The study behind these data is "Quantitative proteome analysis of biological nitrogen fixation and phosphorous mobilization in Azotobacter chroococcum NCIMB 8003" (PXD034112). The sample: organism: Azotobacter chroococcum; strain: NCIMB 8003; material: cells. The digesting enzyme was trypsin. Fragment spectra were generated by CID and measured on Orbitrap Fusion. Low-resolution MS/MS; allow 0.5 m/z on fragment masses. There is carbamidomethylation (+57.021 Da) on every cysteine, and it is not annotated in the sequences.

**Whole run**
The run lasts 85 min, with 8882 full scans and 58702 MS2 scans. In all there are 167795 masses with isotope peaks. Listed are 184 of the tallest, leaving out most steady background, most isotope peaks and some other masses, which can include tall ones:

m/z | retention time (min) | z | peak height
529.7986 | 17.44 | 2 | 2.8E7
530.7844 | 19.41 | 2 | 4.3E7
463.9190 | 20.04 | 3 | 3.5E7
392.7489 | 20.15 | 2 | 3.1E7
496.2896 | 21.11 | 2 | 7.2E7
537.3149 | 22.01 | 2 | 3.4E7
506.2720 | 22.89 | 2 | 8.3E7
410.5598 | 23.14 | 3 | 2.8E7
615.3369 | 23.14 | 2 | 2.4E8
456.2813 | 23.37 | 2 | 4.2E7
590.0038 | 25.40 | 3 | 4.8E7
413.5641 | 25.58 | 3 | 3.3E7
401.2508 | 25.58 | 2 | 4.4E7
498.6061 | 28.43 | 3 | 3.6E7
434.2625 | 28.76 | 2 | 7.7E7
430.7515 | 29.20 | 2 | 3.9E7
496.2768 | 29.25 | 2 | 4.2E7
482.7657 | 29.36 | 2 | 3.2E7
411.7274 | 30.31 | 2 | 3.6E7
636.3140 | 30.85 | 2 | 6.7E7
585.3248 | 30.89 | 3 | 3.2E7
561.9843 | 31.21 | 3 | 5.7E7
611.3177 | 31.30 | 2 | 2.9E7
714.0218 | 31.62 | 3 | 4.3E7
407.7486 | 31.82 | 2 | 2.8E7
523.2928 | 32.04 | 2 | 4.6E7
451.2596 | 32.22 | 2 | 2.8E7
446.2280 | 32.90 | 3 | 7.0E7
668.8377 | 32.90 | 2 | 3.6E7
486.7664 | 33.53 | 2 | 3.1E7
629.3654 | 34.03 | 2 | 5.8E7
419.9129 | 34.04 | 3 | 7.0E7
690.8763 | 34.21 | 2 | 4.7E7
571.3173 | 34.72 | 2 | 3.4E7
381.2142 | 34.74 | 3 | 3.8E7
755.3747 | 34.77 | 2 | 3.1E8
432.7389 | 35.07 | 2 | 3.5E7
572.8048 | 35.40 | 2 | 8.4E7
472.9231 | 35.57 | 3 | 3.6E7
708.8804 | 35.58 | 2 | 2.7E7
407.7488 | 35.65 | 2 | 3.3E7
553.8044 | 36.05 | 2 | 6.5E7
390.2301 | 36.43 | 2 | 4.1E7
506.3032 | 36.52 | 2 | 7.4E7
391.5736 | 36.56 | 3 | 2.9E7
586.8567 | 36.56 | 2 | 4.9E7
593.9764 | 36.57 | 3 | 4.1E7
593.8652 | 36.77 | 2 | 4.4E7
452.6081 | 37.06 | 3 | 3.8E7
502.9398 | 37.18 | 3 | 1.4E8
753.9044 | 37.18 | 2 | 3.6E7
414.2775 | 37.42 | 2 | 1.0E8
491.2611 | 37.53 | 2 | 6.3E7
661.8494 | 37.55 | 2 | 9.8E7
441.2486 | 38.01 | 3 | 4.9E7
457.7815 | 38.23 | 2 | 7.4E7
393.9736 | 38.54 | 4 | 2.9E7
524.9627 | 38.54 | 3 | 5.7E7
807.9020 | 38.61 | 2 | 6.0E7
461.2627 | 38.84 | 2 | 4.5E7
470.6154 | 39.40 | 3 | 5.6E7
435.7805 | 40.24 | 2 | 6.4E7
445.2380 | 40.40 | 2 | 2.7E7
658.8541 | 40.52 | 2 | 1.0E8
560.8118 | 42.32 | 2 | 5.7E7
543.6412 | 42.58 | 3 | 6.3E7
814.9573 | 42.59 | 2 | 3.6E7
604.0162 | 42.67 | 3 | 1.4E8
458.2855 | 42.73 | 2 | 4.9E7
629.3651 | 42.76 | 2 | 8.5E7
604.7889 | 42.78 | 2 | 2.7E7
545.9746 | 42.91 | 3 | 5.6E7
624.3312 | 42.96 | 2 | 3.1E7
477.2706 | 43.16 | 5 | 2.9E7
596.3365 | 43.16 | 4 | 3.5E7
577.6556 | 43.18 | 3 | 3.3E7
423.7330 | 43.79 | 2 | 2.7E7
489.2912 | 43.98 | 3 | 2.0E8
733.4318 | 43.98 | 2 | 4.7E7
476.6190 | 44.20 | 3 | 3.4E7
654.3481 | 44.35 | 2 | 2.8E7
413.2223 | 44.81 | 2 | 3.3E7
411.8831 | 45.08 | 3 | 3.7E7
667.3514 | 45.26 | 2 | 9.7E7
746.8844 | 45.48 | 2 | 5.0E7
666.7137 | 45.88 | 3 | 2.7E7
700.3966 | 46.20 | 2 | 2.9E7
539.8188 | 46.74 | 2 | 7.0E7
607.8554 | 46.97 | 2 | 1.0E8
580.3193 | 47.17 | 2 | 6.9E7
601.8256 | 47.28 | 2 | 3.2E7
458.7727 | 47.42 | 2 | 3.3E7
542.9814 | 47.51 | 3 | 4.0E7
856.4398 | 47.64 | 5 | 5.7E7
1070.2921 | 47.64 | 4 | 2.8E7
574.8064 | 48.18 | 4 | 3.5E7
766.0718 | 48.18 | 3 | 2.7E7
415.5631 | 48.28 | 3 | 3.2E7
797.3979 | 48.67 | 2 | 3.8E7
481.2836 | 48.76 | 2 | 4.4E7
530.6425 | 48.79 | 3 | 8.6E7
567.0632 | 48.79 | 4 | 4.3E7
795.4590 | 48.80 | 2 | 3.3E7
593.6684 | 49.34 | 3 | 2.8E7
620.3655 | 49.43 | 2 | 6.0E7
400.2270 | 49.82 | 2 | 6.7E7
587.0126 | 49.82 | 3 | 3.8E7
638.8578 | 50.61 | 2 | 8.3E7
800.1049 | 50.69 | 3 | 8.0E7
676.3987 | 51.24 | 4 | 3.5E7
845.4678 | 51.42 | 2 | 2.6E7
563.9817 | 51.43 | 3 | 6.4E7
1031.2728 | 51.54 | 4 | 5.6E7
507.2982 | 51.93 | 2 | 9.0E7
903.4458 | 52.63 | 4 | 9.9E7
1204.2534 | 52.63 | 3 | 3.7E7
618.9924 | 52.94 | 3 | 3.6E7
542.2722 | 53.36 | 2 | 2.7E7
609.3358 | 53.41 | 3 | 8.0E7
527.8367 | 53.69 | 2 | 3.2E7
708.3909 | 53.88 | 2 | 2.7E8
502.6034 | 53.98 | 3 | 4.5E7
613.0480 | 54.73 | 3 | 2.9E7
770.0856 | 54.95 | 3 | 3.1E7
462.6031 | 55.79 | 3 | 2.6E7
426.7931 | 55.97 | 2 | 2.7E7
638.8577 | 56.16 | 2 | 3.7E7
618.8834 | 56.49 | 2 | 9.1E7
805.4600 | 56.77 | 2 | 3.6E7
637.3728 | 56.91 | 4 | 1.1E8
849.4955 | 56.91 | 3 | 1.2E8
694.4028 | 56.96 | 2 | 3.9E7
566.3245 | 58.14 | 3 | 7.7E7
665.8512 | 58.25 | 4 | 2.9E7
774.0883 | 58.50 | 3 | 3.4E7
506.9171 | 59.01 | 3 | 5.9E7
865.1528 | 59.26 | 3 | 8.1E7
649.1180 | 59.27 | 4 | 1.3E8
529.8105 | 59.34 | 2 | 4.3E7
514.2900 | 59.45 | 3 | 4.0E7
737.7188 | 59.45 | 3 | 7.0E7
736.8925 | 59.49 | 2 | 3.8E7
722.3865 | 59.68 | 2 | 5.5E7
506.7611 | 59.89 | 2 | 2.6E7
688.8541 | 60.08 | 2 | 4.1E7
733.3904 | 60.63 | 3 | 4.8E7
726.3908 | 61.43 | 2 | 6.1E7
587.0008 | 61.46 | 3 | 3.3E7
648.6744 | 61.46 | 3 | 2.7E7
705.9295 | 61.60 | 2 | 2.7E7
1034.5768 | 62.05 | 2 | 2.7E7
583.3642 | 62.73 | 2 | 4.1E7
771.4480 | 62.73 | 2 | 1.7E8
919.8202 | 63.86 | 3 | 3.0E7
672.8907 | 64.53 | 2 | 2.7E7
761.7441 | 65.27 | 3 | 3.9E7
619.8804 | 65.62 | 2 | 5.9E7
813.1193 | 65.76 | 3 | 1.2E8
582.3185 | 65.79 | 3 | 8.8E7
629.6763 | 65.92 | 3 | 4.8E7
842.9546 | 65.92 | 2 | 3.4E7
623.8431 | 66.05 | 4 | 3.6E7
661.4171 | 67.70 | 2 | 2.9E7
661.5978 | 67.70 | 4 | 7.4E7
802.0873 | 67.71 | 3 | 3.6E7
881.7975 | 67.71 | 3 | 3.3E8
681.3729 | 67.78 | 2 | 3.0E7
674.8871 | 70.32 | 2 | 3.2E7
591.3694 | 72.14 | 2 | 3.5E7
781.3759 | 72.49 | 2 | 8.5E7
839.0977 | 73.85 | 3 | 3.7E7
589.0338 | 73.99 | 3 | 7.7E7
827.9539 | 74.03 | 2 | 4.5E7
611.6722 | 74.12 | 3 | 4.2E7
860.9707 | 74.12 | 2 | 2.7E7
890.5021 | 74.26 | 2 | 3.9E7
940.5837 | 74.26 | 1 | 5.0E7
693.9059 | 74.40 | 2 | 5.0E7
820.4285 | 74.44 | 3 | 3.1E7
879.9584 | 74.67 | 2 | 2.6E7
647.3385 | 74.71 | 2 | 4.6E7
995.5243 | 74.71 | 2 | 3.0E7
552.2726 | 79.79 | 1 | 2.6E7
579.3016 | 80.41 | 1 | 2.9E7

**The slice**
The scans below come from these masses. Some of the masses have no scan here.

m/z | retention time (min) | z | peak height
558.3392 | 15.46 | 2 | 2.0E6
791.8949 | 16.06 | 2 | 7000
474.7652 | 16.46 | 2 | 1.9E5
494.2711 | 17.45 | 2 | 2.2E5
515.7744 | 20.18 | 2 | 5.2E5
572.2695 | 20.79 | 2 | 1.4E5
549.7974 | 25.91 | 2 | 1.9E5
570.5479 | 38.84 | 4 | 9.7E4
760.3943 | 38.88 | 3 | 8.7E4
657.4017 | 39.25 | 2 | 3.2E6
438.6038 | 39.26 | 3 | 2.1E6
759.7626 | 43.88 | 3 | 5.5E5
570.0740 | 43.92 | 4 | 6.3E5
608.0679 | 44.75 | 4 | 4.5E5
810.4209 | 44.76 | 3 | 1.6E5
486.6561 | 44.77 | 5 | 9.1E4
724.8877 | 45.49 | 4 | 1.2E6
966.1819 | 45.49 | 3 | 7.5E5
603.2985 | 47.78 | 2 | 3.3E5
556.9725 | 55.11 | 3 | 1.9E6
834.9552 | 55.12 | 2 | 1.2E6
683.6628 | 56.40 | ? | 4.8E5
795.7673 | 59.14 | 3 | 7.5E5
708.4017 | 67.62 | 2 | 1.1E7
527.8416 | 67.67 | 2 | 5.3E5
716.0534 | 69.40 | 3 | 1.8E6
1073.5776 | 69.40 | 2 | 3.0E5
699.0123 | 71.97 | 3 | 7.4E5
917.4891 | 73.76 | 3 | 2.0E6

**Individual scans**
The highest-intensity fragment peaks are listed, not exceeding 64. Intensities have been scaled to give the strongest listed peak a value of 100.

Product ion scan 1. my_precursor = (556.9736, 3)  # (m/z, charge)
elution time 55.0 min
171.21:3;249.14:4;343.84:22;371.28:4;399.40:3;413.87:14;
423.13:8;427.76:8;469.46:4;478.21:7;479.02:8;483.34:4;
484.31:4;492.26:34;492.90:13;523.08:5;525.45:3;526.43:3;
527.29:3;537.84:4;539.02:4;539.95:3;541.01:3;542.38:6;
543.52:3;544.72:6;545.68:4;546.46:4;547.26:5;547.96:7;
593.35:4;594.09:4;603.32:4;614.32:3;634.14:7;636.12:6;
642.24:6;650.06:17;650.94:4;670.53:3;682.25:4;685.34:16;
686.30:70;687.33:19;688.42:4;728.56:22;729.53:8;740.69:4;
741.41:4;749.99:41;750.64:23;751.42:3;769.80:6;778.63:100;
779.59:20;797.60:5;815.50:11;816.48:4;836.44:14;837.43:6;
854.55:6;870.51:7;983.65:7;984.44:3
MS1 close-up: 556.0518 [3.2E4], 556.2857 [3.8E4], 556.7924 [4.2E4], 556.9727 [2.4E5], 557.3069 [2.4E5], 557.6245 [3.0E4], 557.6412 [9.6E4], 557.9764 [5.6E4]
Marked peaks:
ion	m/z
y6	686.30
y6²⁺	343.84
y7 +E	815.50
y10²⁺ +RDV	593.35
y11²⁺ +L	650.06
y12²⁺ +A	685.34
y13²⁺ +E	749.99
y14²⁺ +G	778.63
b2 +IG	171.21
b4 +EA	371.28
b8	854.55
b9 +E	983.65
b9²⁺	492.26
b8-H2O	836.44
y6+i	687.33
y7+i	816.48
b8-H2O+i	837.43
Match: IGEALRDVEPDDLVK
Certainty: confident

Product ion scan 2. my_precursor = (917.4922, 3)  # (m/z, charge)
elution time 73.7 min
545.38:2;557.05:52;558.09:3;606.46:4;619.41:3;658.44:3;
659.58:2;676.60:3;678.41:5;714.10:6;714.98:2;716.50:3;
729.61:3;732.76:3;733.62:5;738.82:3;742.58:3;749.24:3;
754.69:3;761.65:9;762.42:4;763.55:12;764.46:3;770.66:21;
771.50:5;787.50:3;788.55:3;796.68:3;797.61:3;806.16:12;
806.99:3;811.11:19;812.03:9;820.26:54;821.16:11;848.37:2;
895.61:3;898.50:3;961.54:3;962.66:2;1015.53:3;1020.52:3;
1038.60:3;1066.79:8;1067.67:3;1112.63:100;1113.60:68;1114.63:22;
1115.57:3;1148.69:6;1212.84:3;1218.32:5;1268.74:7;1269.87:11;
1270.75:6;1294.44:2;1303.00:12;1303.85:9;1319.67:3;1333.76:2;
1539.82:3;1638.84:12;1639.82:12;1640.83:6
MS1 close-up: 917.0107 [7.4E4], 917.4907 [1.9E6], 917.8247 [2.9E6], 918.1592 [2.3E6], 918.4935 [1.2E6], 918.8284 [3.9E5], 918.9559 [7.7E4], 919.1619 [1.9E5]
Marked peaks:
ion	m/z
y7	787.50
y9 +VE	1015.53
y10 +P	1112.63
y10²⁺	557.05
y12 +GV	1268.74
y16²⁺	895.61
y20²⁺	1066.79
y22²⁺ +EY	1212.84
y23²⁺ +N	1269.87
b5	619.41
b8 +GGD	848.37
b9 +I	961.54
b12 +KET	1319.67
b14 +YG	1539.82
b14²⁺	770.66
b15 +V	1638.84
b15²⁺	820.26
b24²⁺	1303.00
y8-H2O	898.50
b14-H2O²⁺	761.65
b15-H2O²⁺	811.11
b9+i	962.66
y10+i	1113.60
b15+i	1639.82
Match: VINEYGGDIKETYGVPVEEIVEGIK
Certainty: confident

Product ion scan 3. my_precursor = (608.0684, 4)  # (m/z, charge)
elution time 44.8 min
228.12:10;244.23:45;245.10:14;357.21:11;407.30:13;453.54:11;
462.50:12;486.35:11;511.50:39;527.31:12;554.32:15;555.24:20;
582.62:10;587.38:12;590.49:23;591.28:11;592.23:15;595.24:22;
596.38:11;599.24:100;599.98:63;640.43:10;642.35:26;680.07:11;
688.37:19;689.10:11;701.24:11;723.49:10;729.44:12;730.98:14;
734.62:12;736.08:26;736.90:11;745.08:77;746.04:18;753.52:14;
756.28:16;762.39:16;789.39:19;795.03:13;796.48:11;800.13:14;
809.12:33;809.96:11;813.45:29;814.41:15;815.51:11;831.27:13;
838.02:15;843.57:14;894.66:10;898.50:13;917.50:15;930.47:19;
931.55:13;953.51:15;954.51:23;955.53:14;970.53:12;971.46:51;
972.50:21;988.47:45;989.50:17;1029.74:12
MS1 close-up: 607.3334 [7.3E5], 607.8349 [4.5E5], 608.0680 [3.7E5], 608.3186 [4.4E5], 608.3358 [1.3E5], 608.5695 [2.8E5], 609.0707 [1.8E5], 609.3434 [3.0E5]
Marked peaks:
ion	m/z
y2 +PK	244.23
y5 +SHS	555.24
y6 +S	642.35
y8 +GN	813.45
y14³⁺	511.50
b4	527.31
b5 +L	640.43
b7 +EE	898.50
b11²⁺	688.37
b12²⁺ +L	745.08
b13²⁺ +Q	809.12
b15²⁺ +GN	894.66
b12-H2O²⁺	736.08
b13-H2O²⁺	800.13
y8+i	814.41
Match: QRELLEEFRSSLQGNSSHSPK
Certainty: confident

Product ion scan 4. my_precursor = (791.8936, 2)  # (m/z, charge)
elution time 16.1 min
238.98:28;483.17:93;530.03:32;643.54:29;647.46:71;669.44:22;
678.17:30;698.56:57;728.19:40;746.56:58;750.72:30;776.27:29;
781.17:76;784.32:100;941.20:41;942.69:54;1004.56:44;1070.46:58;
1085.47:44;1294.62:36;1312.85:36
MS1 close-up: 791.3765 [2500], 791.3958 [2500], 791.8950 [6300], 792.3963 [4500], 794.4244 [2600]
Marked peaks: no ion series assigned
Match: not identified

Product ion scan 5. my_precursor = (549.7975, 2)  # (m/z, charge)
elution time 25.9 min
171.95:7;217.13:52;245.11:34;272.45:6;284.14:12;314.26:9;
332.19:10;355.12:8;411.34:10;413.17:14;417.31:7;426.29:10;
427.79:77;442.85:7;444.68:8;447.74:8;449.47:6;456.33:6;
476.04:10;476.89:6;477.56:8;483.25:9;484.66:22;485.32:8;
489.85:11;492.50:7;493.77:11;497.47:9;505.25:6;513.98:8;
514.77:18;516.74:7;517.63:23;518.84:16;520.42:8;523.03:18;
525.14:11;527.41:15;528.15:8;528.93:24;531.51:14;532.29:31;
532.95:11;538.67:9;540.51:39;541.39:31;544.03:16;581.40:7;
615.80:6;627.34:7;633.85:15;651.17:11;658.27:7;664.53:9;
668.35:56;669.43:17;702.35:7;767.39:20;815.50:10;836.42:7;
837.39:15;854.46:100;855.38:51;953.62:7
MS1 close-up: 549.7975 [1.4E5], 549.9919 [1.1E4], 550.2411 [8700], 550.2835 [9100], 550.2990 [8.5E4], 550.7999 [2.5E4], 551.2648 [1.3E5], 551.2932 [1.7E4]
Marked peaks:
ion	m/z
y2 +HK	284.14
y3 +A	355.12
y4 +A	426.29
y7 +NGA	668.35
y8 +V	767.39
y9 +S	854.46
y9²⁺	427.79
b2 +MI	245.11
b3 +S	332.19
b9	815.50
y9-H2O	836.42
y9-NH3	837.39
b4-H2O	413.17
b5-NH3	528.15
a2	217.13
prec-H2O²⁺	540.51
y7+i	669.43
y9+i	855.38
Match: MISVNGAAAHK
Certainty: confident

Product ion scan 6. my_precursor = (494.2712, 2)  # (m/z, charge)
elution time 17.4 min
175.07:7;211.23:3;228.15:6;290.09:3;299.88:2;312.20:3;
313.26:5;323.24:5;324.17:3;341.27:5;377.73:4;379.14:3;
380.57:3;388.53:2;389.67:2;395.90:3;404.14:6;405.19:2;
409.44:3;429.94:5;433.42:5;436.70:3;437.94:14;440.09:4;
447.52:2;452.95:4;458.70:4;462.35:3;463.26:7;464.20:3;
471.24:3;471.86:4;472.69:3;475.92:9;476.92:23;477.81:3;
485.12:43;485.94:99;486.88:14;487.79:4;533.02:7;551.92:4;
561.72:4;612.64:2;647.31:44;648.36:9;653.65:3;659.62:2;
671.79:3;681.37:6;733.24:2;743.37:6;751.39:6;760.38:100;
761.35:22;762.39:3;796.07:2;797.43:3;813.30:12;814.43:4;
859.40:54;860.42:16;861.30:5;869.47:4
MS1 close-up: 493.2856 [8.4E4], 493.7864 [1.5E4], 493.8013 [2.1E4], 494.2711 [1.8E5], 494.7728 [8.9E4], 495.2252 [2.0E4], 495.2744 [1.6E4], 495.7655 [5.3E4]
Marked peaks:
ion	m/z
y1 +R	175.07
y2 +D	290.09
y3 +N	404.14
y5 +NE	647.31
y6 +L	760.38
y7 +V	859.40
b2 +KV	228.15
b3 +L	341.27
b7	813.30
b3-H2O	323.24
b6-NH3	681.37
a3	313.26
prec-H2O²⁺	485.12
y5+i	648.36
y6+i	761.35
b7+i	814.43
y7+i	860.42
Match: KVLNENDR
Certainty: confident

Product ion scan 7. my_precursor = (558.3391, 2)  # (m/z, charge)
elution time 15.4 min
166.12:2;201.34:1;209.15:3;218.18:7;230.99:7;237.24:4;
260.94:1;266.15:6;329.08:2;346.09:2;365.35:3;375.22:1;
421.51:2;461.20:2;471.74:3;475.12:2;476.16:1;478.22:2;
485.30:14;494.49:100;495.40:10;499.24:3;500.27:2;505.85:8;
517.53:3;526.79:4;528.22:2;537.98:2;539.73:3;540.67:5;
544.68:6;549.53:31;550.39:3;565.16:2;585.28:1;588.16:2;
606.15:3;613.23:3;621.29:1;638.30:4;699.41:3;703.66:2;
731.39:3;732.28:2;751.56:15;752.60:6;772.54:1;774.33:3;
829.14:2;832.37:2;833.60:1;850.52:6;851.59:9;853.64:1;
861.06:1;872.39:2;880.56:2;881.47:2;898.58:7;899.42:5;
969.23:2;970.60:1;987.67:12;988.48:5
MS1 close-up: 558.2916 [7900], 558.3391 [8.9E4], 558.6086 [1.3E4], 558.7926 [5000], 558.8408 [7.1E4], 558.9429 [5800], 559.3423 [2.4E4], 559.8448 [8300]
Marked peaks:
ion	m/z
y2 +AK	218.18
y5 +YKE	638.30
y6 +I	751.56
y7 +V	850.52
y8 +H	987.67
y8²⁺	494.49
b2 +KH	266.15
b3 +V	365.35
b4 +I	478.22
b7 +YKE	898.58
b7-H2O	880.56
b8²⁺ or y8-H2O²⁺	485.30
prec-H2O²⁺	549.53
b7+i	899.42
y8+i	988.48
Match: KHVIYKEAK
Certainty: confident

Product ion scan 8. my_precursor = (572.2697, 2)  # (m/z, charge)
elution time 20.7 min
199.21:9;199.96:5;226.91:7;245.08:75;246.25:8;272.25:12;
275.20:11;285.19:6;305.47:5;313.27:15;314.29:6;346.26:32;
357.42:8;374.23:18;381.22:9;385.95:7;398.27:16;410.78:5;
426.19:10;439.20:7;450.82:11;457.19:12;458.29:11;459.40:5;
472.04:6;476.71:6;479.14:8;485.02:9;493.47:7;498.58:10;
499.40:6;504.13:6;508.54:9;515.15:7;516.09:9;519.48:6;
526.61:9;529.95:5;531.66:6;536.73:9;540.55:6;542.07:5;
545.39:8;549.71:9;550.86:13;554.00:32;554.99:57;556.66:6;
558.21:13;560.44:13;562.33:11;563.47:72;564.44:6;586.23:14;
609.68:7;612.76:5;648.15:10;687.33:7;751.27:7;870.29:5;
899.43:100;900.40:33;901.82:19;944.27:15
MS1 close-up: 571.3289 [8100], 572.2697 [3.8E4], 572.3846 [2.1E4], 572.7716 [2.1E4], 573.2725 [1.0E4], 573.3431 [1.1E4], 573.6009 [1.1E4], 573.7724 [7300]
Marked peaks:
ion	m/z
y2 +PE	245.08
y3 +E	374.23
y5 +SP	558.21
y6 +E	687.33
y9 +AGE	944.27
y10²⁺ +K	536.73
b5	457.19
b6 +E	586.23
b9 +SPE	899.43
b5-H2O	439.20
prec-H2O²⁺	563.47
b9+i	900.40
Match: AKAGEESPEPE
Certainty: confident

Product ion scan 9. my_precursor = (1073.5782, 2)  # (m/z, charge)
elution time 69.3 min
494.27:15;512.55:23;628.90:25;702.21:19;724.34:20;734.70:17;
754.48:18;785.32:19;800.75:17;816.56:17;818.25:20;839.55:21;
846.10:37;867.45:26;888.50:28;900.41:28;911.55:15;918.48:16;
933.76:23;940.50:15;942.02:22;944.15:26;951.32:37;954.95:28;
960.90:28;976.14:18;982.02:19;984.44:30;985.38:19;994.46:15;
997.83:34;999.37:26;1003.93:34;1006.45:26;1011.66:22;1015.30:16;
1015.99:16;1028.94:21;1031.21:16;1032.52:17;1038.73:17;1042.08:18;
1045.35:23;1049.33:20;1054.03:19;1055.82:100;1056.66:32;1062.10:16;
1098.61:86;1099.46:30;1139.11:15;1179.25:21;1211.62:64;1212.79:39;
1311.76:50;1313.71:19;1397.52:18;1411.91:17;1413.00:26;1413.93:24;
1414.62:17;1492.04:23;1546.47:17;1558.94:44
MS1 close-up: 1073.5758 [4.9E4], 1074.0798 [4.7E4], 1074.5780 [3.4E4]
Marked peaks:
ion	m/z
y6	724.34
y8 +PY	984.44
y9 +N	1098.61
y10 +I	1211.62
y12 +TV	1411.91
y13 +F	1558.94
y4-H2O	494.27
b8-H2O	818.25
b9-NH3	918.48
y8+i	985.38
y9+i	1099.46
y10+i	1212.79
Match: SNLSGEFTVINPYLVHDLK
Certainty: probable

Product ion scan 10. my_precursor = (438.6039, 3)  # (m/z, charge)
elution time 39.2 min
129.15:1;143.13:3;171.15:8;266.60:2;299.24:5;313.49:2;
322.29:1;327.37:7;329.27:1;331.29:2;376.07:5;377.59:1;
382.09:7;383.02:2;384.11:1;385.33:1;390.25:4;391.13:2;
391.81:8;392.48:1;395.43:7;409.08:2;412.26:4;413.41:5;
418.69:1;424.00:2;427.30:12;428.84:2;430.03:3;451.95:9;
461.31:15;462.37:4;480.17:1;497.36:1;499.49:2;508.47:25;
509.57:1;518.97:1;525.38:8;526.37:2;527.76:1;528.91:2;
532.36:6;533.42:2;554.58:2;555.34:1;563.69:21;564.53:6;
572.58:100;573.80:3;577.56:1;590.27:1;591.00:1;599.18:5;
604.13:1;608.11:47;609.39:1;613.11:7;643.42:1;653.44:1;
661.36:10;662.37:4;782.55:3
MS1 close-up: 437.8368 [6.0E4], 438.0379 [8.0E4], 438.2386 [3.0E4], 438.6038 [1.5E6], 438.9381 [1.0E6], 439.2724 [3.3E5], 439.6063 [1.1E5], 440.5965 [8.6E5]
Marked peaks:
ion	m/z
y4	390.25
y5 +A	461.31
y6 +A	532.36
y6²⁺	266.60
y7 +E	661.36
y7²⁺	331.29
y8²⁺ +K	395.43
y9²⁺ +L	451.95
y10²⁺ +L	508.47
y11²⁺ +Q	572.58
y12²⁺ +A	608.11
b2 +VA	171.15
b3 +Q	299.24
b4 +L	412.26
b5 +L	525.38
b6²⁺ +K	327.37
b7 +E	782.55
b7²⁺	391.81
b8²⁺ +A	427.30
b12²⁺	613.11
a2	143.13
y11-H2O²⁺ or y11-NH3²⁺	563.69
y5+i	462.37
b5+i	526.37
y6+i	533.42
y7+i	662.37
Match: VAQLLKEAAKATA
Certainty: confident

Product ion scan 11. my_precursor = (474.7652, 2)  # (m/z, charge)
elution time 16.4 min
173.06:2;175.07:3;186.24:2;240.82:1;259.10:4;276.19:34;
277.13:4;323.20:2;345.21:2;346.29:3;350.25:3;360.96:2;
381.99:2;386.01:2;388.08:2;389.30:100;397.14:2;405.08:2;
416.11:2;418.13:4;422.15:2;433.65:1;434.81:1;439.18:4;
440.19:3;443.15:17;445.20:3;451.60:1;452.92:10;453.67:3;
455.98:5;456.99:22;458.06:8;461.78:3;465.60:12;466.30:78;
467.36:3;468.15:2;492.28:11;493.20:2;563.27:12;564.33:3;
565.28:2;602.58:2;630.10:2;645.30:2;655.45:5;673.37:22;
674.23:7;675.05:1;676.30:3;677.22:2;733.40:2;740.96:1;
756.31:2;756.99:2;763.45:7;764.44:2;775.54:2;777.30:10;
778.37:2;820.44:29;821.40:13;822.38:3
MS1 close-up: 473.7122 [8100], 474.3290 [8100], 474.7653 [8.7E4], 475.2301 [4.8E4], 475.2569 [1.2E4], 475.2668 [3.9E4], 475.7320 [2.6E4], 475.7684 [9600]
Marked peaks:
ion	m/z
y1 +R	175.07
y2 +T	276.19
y4 +SE	492.28
y5 +A	563.27
y6 +I	676.30
y7 +S	763.45
y8 +G	820.44
b7	673.37
y2-NH3	259.10
b7-H2O	655.45
b8-H2O	756.31
prec-H2O²⁺	465.60
y4+i	493.20
y5+i	564.33
b7+i	674.23
y7+i	764.44
y8+i	821.40
Match: KGSIASETR
Certainty: confident

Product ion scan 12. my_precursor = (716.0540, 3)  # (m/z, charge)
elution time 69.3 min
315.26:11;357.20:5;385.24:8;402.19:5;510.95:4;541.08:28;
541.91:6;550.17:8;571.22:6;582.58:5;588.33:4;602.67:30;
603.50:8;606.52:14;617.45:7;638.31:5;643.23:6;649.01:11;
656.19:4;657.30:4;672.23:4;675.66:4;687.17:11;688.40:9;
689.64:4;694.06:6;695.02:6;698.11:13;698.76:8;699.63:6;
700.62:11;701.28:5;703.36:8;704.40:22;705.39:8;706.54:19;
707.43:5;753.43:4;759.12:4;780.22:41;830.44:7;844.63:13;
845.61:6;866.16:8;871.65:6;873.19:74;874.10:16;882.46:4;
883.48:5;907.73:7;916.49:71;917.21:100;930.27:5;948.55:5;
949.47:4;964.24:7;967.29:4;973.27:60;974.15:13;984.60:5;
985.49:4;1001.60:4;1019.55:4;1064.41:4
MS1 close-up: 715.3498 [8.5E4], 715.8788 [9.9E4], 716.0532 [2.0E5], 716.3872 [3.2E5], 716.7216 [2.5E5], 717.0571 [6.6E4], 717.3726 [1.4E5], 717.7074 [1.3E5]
Marked peaks:
ion	m/z
y8	984.60
y9²⁺ +N	550.17
y10²⁺ +I	606.52
y12²⁺ +TV	706.54
y13²⁺ +F	780.22
y14²⁺ +E	844.63
y15²⁺ +G	873.19
y16²⁺ +S	916.49
y17²⁺ +L	973.27
y18³⁺ +N	687.17
b3 +SNL	315.26
b4 +S	402.19
b6 +GE	588.33
y3-H2O	357.20
y9-H2O²⁺	541.08
b4-NH3	385.24
b6-NH3	571.22
y8+i	985.49
Match: SNLSGEFTVINPYLVHDLK
Certainty: confident

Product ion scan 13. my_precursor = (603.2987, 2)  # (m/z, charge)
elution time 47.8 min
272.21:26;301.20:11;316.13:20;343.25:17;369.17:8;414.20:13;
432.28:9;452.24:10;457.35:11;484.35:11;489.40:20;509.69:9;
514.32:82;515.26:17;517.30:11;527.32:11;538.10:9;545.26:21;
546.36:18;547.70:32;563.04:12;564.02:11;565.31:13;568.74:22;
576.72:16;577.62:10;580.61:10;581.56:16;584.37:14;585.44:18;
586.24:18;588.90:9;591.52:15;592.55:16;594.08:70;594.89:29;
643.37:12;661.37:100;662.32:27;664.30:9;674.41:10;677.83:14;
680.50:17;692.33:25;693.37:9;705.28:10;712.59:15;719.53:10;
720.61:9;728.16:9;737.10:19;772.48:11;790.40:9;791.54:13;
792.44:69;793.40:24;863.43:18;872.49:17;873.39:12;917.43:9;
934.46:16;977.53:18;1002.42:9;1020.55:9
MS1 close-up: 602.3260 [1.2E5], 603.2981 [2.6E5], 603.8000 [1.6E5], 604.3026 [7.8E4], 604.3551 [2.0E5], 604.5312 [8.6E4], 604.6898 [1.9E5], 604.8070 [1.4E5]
Marked peaks:
ion	m/z
y2 +PR	272.21
y4 +NA	457.35
y5 +G	514.32
y6 +F	661.37
y7 +M	792.44
y8²⁺ +A	432.28
y10 +GG	977.53
y10²⁺	489.40
b5	414.20
b6 +M	545.26
b7 +F	692.33
b10 +GNA	934.46
b10-NH3	917.43
y3 or b4	343.25
y8 or b9	863.43
prec-H2O²⁺	594.08
y5+i	515.26
y6+i	662.32
b7+i	693.37
y7+i	793.40
Match: LDGGAMFGNAPR
Certainty: confident

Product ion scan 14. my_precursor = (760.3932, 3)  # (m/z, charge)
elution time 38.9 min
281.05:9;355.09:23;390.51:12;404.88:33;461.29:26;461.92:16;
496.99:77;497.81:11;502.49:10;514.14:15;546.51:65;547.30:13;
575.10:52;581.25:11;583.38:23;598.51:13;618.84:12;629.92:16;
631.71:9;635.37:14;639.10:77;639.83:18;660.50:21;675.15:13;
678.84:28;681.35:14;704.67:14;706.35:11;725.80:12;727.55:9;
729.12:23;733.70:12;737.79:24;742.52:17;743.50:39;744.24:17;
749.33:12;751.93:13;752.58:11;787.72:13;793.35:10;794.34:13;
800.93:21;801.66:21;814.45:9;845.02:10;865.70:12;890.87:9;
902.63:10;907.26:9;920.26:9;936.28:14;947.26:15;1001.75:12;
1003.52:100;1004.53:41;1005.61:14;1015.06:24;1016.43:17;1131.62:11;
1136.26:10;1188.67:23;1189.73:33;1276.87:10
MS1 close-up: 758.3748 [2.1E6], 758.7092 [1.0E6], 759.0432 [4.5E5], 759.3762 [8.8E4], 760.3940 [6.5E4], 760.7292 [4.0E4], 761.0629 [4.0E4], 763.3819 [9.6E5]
Marked peaks:
ion	m/z
y5	635.37
y6 +A	706.35
y7 +S	793.35
y9 +PL	1003.52
y9²⁺	502.49
y10 +Q	1131.62
y11 +G	1188.67
b8²⁺	404.88
b9²⁺ +L	461.29
b10²⁺ +A	496.99
b11²⁺ +V	546.51
b12²⁺ +G	575.10
b13 +Q	1276.87
b13²⁺	639.10
b15²⁺ +PL	744.24
b16²⁺ +S	787.72
b6-NH3	583.38
y9+i	1004.53
Match: EADRGAHALAVGQPLSAEETTR
Certainty: probable

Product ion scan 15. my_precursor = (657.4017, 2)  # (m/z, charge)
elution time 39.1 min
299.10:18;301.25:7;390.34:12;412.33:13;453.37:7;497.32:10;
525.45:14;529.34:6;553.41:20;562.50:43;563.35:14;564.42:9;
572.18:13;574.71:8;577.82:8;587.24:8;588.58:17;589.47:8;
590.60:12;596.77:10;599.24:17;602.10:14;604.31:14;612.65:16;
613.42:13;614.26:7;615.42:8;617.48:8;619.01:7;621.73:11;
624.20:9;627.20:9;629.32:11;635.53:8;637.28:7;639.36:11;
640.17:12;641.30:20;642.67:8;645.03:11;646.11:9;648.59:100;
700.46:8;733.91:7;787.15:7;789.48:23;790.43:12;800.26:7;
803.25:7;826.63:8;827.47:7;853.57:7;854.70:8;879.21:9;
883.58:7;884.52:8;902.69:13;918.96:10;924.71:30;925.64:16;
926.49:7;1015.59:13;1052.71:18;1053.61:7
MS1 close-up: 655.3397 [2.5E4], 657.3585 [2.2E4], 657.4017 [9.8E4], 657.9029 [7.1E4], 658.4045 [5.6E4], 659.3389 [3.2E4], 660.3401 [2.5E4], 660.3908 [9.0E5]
The same neutral mass as scan 10, in a different charge state and at about the same time. The peaks in common include that scan's b3, b4, b5 and y4.
Marked peaks:
ion	m/z
y4	390.34
y8	789.48
y9 +L	902.69
y10 +L	1015.59
b3 +VAQ	299.10
b4 +L	412.33
b5 +L	525.45
b8 +KEA	853.57
b9 +A	924.71
b10 +K	1052.71
b11²⁺ +A	562.50
y9-H2O	884.52
b6-H2O	635.53
a5	497.32
prec-H2O²⁺	648.59
y8+i	790.43
b9+i	925.64
b10+i	1053.61
Match: VAQLLKEAAKATA
Certainty: confident

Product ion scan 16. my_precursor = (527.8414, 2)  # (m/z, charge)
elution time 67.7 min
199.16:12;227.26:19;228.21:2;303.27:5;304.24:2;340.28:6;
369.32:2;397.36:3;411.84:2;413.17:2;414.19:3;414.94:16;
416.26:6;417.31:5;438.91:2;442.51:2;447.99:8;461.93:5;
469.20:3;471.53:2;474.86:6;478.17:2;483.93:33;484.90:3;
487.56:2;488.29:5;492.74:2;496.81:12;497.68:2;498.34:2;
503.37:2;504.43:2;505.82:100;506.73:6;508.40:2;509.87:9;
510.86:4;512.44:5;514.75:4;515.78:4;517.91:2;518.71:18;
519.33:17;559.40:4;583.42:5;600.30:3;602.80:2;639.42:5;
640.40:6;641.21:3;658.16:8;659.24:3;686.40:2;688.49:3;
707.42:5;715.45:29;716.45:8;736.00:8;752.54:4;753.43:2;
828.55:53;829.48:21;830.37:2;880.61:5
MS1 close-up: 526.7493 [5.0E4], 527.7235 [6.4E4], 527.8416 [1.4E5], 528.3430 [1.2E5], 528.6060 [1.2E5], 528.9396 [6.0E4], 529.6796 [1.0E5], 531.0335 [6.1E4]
Marked peaks:
ion	m/z
y2 +QR	303.27
y3 +L	416.26
y6 +GEL	715.45
y7 +L	828.55
y7²⁺	414.94
b2 +IL	227.26
b3 +L	340.28
b4 +G	397.36
b6 +EL	639.42
b7 +L	752.54
b8 +Q	880.61
y4-NH3	512.44
y5-H2O	640.40
b5-H2O	508.40
a2	199.16
a5	498.34
prec-H2O²⁺	518.71
y6+i	716.45
b7+i	753.43
y7+i	829.48
Match: ILLGELLQR
Certainty: likely
Also possible: LLLGELLQR [unlikely]

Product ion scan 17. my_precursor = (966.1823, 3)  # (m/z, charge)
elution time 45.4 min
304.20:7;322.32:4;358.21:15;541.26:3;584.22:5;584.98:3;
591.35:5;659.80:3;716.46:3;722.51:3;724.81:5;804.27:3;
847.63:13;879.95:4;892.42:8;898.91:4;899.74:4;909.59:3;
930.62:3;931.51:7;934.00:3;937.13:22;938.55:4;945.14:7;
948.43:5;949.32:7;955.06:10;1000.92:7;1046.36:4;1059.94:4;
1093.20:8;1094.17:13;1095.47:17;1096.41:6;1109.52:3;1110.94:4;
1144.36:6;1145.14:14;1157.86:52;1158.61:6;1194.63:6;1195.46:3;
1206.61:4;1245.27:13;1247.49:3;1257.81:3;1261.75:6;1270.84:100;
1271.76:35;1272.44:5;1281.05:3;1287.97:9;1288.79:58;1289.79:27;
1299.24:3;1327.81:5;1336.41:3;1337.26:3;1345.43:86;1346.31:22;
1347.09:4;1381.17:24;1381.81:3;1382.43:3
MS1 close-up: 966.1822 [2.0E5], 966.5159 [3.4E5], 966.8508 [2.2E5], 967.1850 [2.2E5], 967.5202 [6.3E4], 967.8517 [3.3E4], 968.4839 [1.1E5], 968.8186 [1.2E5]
Marked peaks:
ion	m/z
y4	358.21
y6 +PE	584.22
y21²⁺	1095.47
y25²⁺	1287.97
b3 +HAI	322.32
b9	892.42
b21²⁺	1093.20
b3-H2O	304.20
b6-H2O	591.35
b16-H2O²⁺	847.63
Match: HAISTVVPSRPVRLPTASEGEQPEPGNA
Certainty: probable

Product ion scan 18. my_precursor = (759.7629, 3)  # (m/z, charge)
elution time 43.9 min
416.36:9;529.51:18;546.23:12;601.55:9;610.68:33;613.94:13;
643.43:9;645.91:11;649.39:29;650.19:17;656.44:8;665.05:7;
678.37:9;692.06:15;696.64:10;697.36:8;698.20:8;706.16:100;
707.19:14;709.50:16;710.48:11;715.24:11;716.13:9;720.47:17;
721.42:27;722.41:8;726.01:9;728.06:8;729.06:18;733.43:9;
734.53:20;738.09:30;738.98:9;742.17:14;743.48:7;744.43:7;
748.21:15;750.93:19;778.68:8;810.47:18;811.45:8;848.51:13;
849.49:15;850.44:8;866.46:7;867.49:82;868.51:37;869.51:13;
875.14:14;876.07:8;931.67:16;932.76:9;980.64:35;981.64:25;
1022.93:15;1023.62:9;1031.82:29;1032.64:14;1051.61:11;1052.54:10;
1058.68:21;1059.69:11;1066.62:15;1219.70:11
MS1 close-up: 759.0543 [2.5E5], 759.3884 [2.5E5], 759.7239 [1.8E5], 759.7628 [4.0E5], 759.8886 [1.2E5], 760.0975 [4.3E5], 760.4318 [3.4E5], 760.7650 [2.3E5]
Marked peaks:
ion	m/z
y6	709.50
y7 +T	810.47
y8 +G	867.49
y9 +I	980.64
y10 +A	1051.61
y12 +PA	1219.70
y12²⁺	610.68
y13²⁺ +A	645.91
y17²⁺	875.14
y18²⁺ +I	931.67
y20²⁺ +TV	1031.82
b4	416.36
b5 +I	529.51
b6 +N	643.43
b10	1058.68
b12²⁺ +PA	613.94
b13²⁺ +A	649.39
b14²⁺ +I	706.16
b15²⁺ +G	734.53
y8-H2O	849.49
y7+i	811.45
y8-H2O+i	850.44
y8+i	868.51
y9+i	981.64
b10+i	1059.69
Match: SKTVINTDKAPAAIGTYSQAIK
Certainty: confident

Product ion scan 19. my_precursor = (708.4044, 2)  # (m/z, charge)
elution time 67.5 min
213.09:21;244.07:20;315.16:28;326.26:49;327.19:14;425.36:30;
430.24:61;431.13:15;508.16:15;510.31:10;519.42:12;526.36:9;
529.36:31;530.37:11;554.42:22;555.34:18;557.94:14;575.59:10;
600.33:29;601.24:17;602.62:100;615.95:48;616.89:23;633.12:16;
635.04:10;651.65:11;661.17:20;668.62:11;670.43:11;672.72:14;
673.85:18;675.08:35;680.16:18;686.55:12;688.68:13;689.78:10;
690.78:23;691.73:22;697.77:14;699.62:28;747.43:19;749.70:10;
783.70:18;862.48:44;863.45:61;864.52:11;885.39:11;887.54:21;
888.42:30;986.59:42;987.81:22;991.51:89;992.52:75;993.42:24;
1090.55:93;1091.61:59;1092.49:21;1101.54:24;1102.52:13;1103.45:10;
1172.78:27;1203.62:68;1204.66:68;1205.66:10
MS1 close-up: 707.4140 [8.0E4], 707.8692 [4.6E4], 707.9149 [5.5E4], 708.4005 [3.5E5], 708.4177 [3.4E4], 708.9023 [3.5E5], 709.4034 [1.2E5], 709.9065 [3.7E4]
Marked peaks:
ion	m/z
y2 +PK	244.07
y3 +A	315.16
y4 +D	430.24
y5 +V	529.36
y6 +A	600.33
y7 +F	747.43
y8 +D	862.48
y9 +E	991.51
y10 +V	1090.55
y11 +I	1203.62
y11²⁺	602.62
b2 +LV	213.09
b3 +I	326.26
b4 +V	425.36
b5 +E	554.42
b8 +DFA	887.54
b9 +V	986.59
b10 +D	1101.54
b11 +A	1172.78
a5	526.36
prec-H2O²⁺	699.62
y4+i	431.13
y5+i	530.37
y10+i	1091.61
b10+i	1102.52
Match: LVIVEDFAVDAPK
Certainty: confident

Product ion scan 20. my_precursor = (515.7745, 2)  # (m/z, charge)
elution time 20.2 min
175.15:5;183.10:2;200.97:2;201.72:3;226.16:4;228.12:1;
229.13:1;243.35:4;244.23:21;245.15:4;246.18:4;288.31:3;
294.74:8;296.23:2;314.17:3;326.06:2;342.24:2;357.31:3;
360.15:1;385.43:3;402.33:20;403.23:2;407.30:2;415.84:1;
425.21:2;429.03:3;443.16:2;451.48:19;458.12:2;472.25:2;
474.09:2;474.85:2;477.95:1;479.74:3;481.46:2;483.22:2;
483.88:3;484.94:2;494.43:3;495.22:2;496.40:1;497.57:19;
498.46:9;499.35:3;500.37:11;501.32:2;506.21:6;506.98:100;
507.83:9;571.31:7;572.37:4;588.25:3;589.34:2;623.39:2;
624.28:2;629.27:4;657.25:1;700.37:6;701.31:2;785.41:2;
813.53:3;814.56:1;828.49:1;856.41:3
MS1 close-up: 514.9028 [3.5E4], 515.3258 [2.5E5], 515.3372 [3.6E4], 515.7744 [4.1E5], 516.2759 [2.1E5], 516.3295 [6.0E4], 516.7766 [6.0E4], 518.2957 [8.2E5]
Marked peaks:
ion	m/z
y1 +R	175.15
y3 +RA	402.33
y5 +AD	588.25
y5²⁺	294.74
y8²⁺ +ALE	451.48
b3 +EAL	314.17
b6 +EAD	629.27
b8 +RA	856.41
y4-NH3	500.37
y5-NH3	571.31
y6-NH3	700.37
y7-NH3	813.53
b3-H2O	296.23
b4-H2O	425.21
prec-H2O²⁺	506.98
y3+i	403.23
y4-NH3+i	501.32
y5-NH3+i	572.37
y6-NH3+i	701.31
y7-NH3+i	814.56
Match: EALEADRAR
Certainty: confident

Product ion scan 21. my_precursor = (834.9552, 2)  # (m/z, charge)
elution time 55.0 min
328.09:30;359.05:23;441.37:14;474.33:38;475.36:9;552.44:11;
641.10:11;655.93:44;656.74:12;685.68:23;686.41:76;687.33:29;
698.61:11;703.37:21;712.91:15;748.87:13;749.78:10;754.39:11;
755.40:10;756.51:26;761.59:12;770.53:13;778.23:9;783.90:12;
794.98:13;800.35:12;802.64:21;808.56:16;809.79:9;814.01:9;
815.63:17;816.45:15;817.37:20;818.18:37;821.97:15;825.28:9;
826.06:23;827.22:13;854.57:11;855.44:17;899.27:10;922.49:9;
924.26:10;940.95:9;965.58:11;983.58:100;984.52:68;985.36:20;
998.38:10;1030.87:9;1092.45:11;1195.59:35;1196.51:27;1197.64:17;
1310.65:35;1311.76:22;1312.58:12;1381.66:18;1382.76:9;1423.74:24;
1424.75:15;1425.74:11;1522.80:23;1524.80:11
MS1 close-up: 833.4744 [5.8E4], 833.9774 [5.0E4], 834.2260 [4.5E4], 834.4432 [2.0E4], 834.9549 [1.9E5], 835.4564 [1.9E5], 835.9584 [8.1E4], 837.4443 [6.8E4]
The same neutral mass as scan 1, at another charge and at about the same time. The peaks in common include that scan's b8, b9, y6 and y12²⁺.
Marked peaks:
ion	m/z
y4	474.33
y6 +PD	686.41
y12²⁺	685.68
b8	854.57
b9 +E	983.58
b11 +PD	1195.59
b12 +D	1310.65
b12²⁺	655.93
b13 +L	1423.74
b14 +V	1522.80
b9-H2O	965.58
prec-H2O²⁺	826.06
y4+i	475.36
y6+i	687.33
b9+i	984.52
b11+i	1196.51
b12+i	1311.76
b13+i	1424.75
Match: IGEALRDVEPDDLVK
Certainty: confident

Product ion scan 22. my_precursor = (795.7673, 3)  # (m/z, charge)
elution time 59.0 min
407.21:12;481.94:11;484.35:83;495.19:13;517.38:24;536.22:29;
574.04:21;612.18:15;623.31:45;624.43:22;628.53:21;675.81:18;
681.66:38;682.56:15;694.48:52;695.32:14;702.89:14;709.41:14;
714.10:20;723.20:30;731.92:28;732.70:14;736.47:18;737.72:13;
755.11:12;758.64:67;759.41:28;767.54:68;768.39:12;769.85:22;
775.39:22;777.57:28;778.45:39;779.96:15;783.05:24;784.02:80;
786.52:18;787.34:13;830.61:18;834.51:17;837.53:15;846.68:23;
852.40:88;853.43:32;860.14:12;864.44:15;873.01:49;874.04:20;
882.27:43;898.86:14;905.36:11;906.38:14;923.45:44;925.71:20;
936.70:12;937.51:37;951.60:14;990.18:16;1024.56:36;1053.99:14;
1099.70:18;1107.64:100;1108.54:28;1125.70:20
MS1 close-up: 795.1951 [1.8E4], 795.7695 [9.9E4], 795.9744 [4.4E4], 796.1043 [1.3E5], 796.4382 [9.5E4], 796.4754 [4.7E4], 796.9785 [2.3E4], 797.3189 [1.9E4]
Marked peaks:
ion	m/z
y3 +MTR	407.21
y4 +E	536.22
y5 +S	623.31
y6 +A	694.48
y8 +GT	852.40
y9 +A	923.45
y10 +T	1024.56
b9²⁺	481.94
b10²⁺ +A	517.38
b11²⁺ +I	574.04
b13²⁺ +NT	681.66
b14²⁺ +T	731.92
b15²⁺ +A	767.54
b17²⁺ +GT	846.68
b18²⁺ +A	882.27
b19²⁺ +S	925.71
b20²⁺ +E	990.18
y9-NH3	906.38
b15-H2O²⁺	758.64
b17-H2O²⁺	837.53
b18-H2O²⁺	873.01
y5+i	624.43
y6+i	695.32
y8+i	853.43
Match: SARPQLPLVAINTTAGTASEMTR
Certainty: confident

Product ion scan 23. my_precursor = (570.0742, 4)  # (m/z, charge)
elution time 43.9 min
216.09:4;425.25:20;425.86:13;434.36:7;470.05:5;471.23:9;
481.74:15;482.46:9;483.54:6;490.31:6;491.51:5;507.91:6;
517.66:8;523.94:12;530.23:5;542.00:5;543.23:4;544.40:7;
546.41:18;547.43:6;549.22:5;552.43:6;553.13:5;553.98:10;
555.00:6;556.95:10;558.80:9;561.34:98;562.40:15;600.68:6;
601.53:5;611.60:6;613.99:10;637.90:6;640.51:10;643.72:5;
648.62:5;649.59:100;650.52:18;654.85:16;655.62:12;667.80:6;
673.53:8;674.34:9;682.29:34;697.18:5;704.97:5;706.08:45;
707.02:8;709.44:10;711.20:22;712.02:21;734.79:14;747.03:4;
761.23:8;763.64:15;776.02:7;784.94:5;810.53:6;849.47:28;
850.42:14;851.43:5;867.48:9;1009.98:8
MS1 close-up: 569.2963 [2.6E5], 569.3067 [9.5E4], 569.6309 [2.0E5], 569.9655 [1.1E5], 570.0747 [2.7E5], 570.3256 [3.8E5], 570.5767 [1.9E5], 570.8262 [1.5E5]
Same neutral mass as scan 18, in a different charge state and at about the same time. Recurring here: scan 18's b12²⁺, b13²⁺, b14²⁺, b15²⁺, y6, y7 and y8.
Marked peaks:
ion	m/z
y5	546.41
y6 +Y	709.44
y7 +T	810.53
y8 +G	867.48
y8²⁺	434.36
y11²⁺ +AAI	561.34
b2 +SK	216.09
b12²⁺	613.99
b13²⁺ +A	649.59
b14²⁺ +I	706.08
b14³⁺	471.23
b15²⁺ +G	734.79
b16²⁺ +T	784.94
b16³⁺	523.94
b20²⁺	1009.98
b21³⁺ +I	711.20
y8-H2O	849.47
y20-H2O³⁺	682.29
b13-H2O²⁺	640.51
y5+i	547.43
y8-H2O+i	850.42
Match: SKTVINTDKAPAAIGTYSQAIK
Certainty: confident

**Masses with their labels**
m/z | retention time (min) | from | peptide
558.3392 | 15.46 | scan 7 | KHVIYKEAK
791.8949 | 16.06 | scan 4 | unknown
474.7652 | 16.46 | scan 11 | KGSIASETR
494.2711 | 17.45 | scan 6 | KVLNENDR
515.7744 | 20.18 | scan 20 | EALEADRAR
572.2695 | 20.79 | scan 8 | AKAGEESPEPE
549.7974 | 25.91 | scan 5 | MISVNGAAAHK
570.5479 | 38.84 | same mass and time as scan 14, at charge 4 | EADRGAHALAVGQPLSAEETTR
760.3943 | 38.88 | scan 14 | EADRGAHALAVGQPLSAEETTR
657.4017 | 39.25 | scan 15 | VAQLLKEAAKATA
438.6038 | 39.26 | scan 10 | VAQLLKEAAKATA
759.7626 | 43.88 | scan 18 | SKTVINTDKAPAAIGTYSQAIK
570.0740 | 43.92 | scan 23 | SKTVINTDKAPAAIGTYSQAIK
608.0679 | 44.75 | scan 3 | QRELLEEFRSSLQGNSSHSPK
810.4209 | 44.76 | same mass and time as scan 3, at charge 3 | QRELLEEFRSSLQGNSSHSPK
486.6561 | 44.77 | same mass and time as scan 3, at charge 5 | QRELLEEFRSSLQGNSSHSPK
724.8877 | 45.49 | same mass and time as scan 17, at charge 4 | HAISTVVPSRPVRLPTASEGEQPEPGNA
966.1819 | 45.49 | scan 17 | HAISTVVPSRPVRLPTASEGEQPEPGNA
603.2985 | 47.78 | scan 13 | LDGGAMFGNAPR
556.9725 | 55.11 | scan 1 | IGEALRDVEPDDLVK
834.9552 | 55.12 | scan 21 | IGEALRDVEPDDLVK
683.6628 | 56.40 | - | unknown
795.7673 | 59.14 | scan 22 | SARPQLPLVAINTTAGTASEMTR
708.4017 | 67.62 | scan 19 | LVIVEDFAVDAPK
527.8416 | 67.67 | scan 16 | ILLGELLQR (I or L uncertain)
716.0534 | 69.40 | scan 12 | SNLSGEFTVINPYLVHDLK
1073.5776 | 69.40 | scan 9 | SNLSGEFTVINPYLVHDLK
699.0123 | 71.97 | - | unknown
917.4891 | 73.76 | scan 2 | VINEYGGDIKETYGVPVEEIVEGIK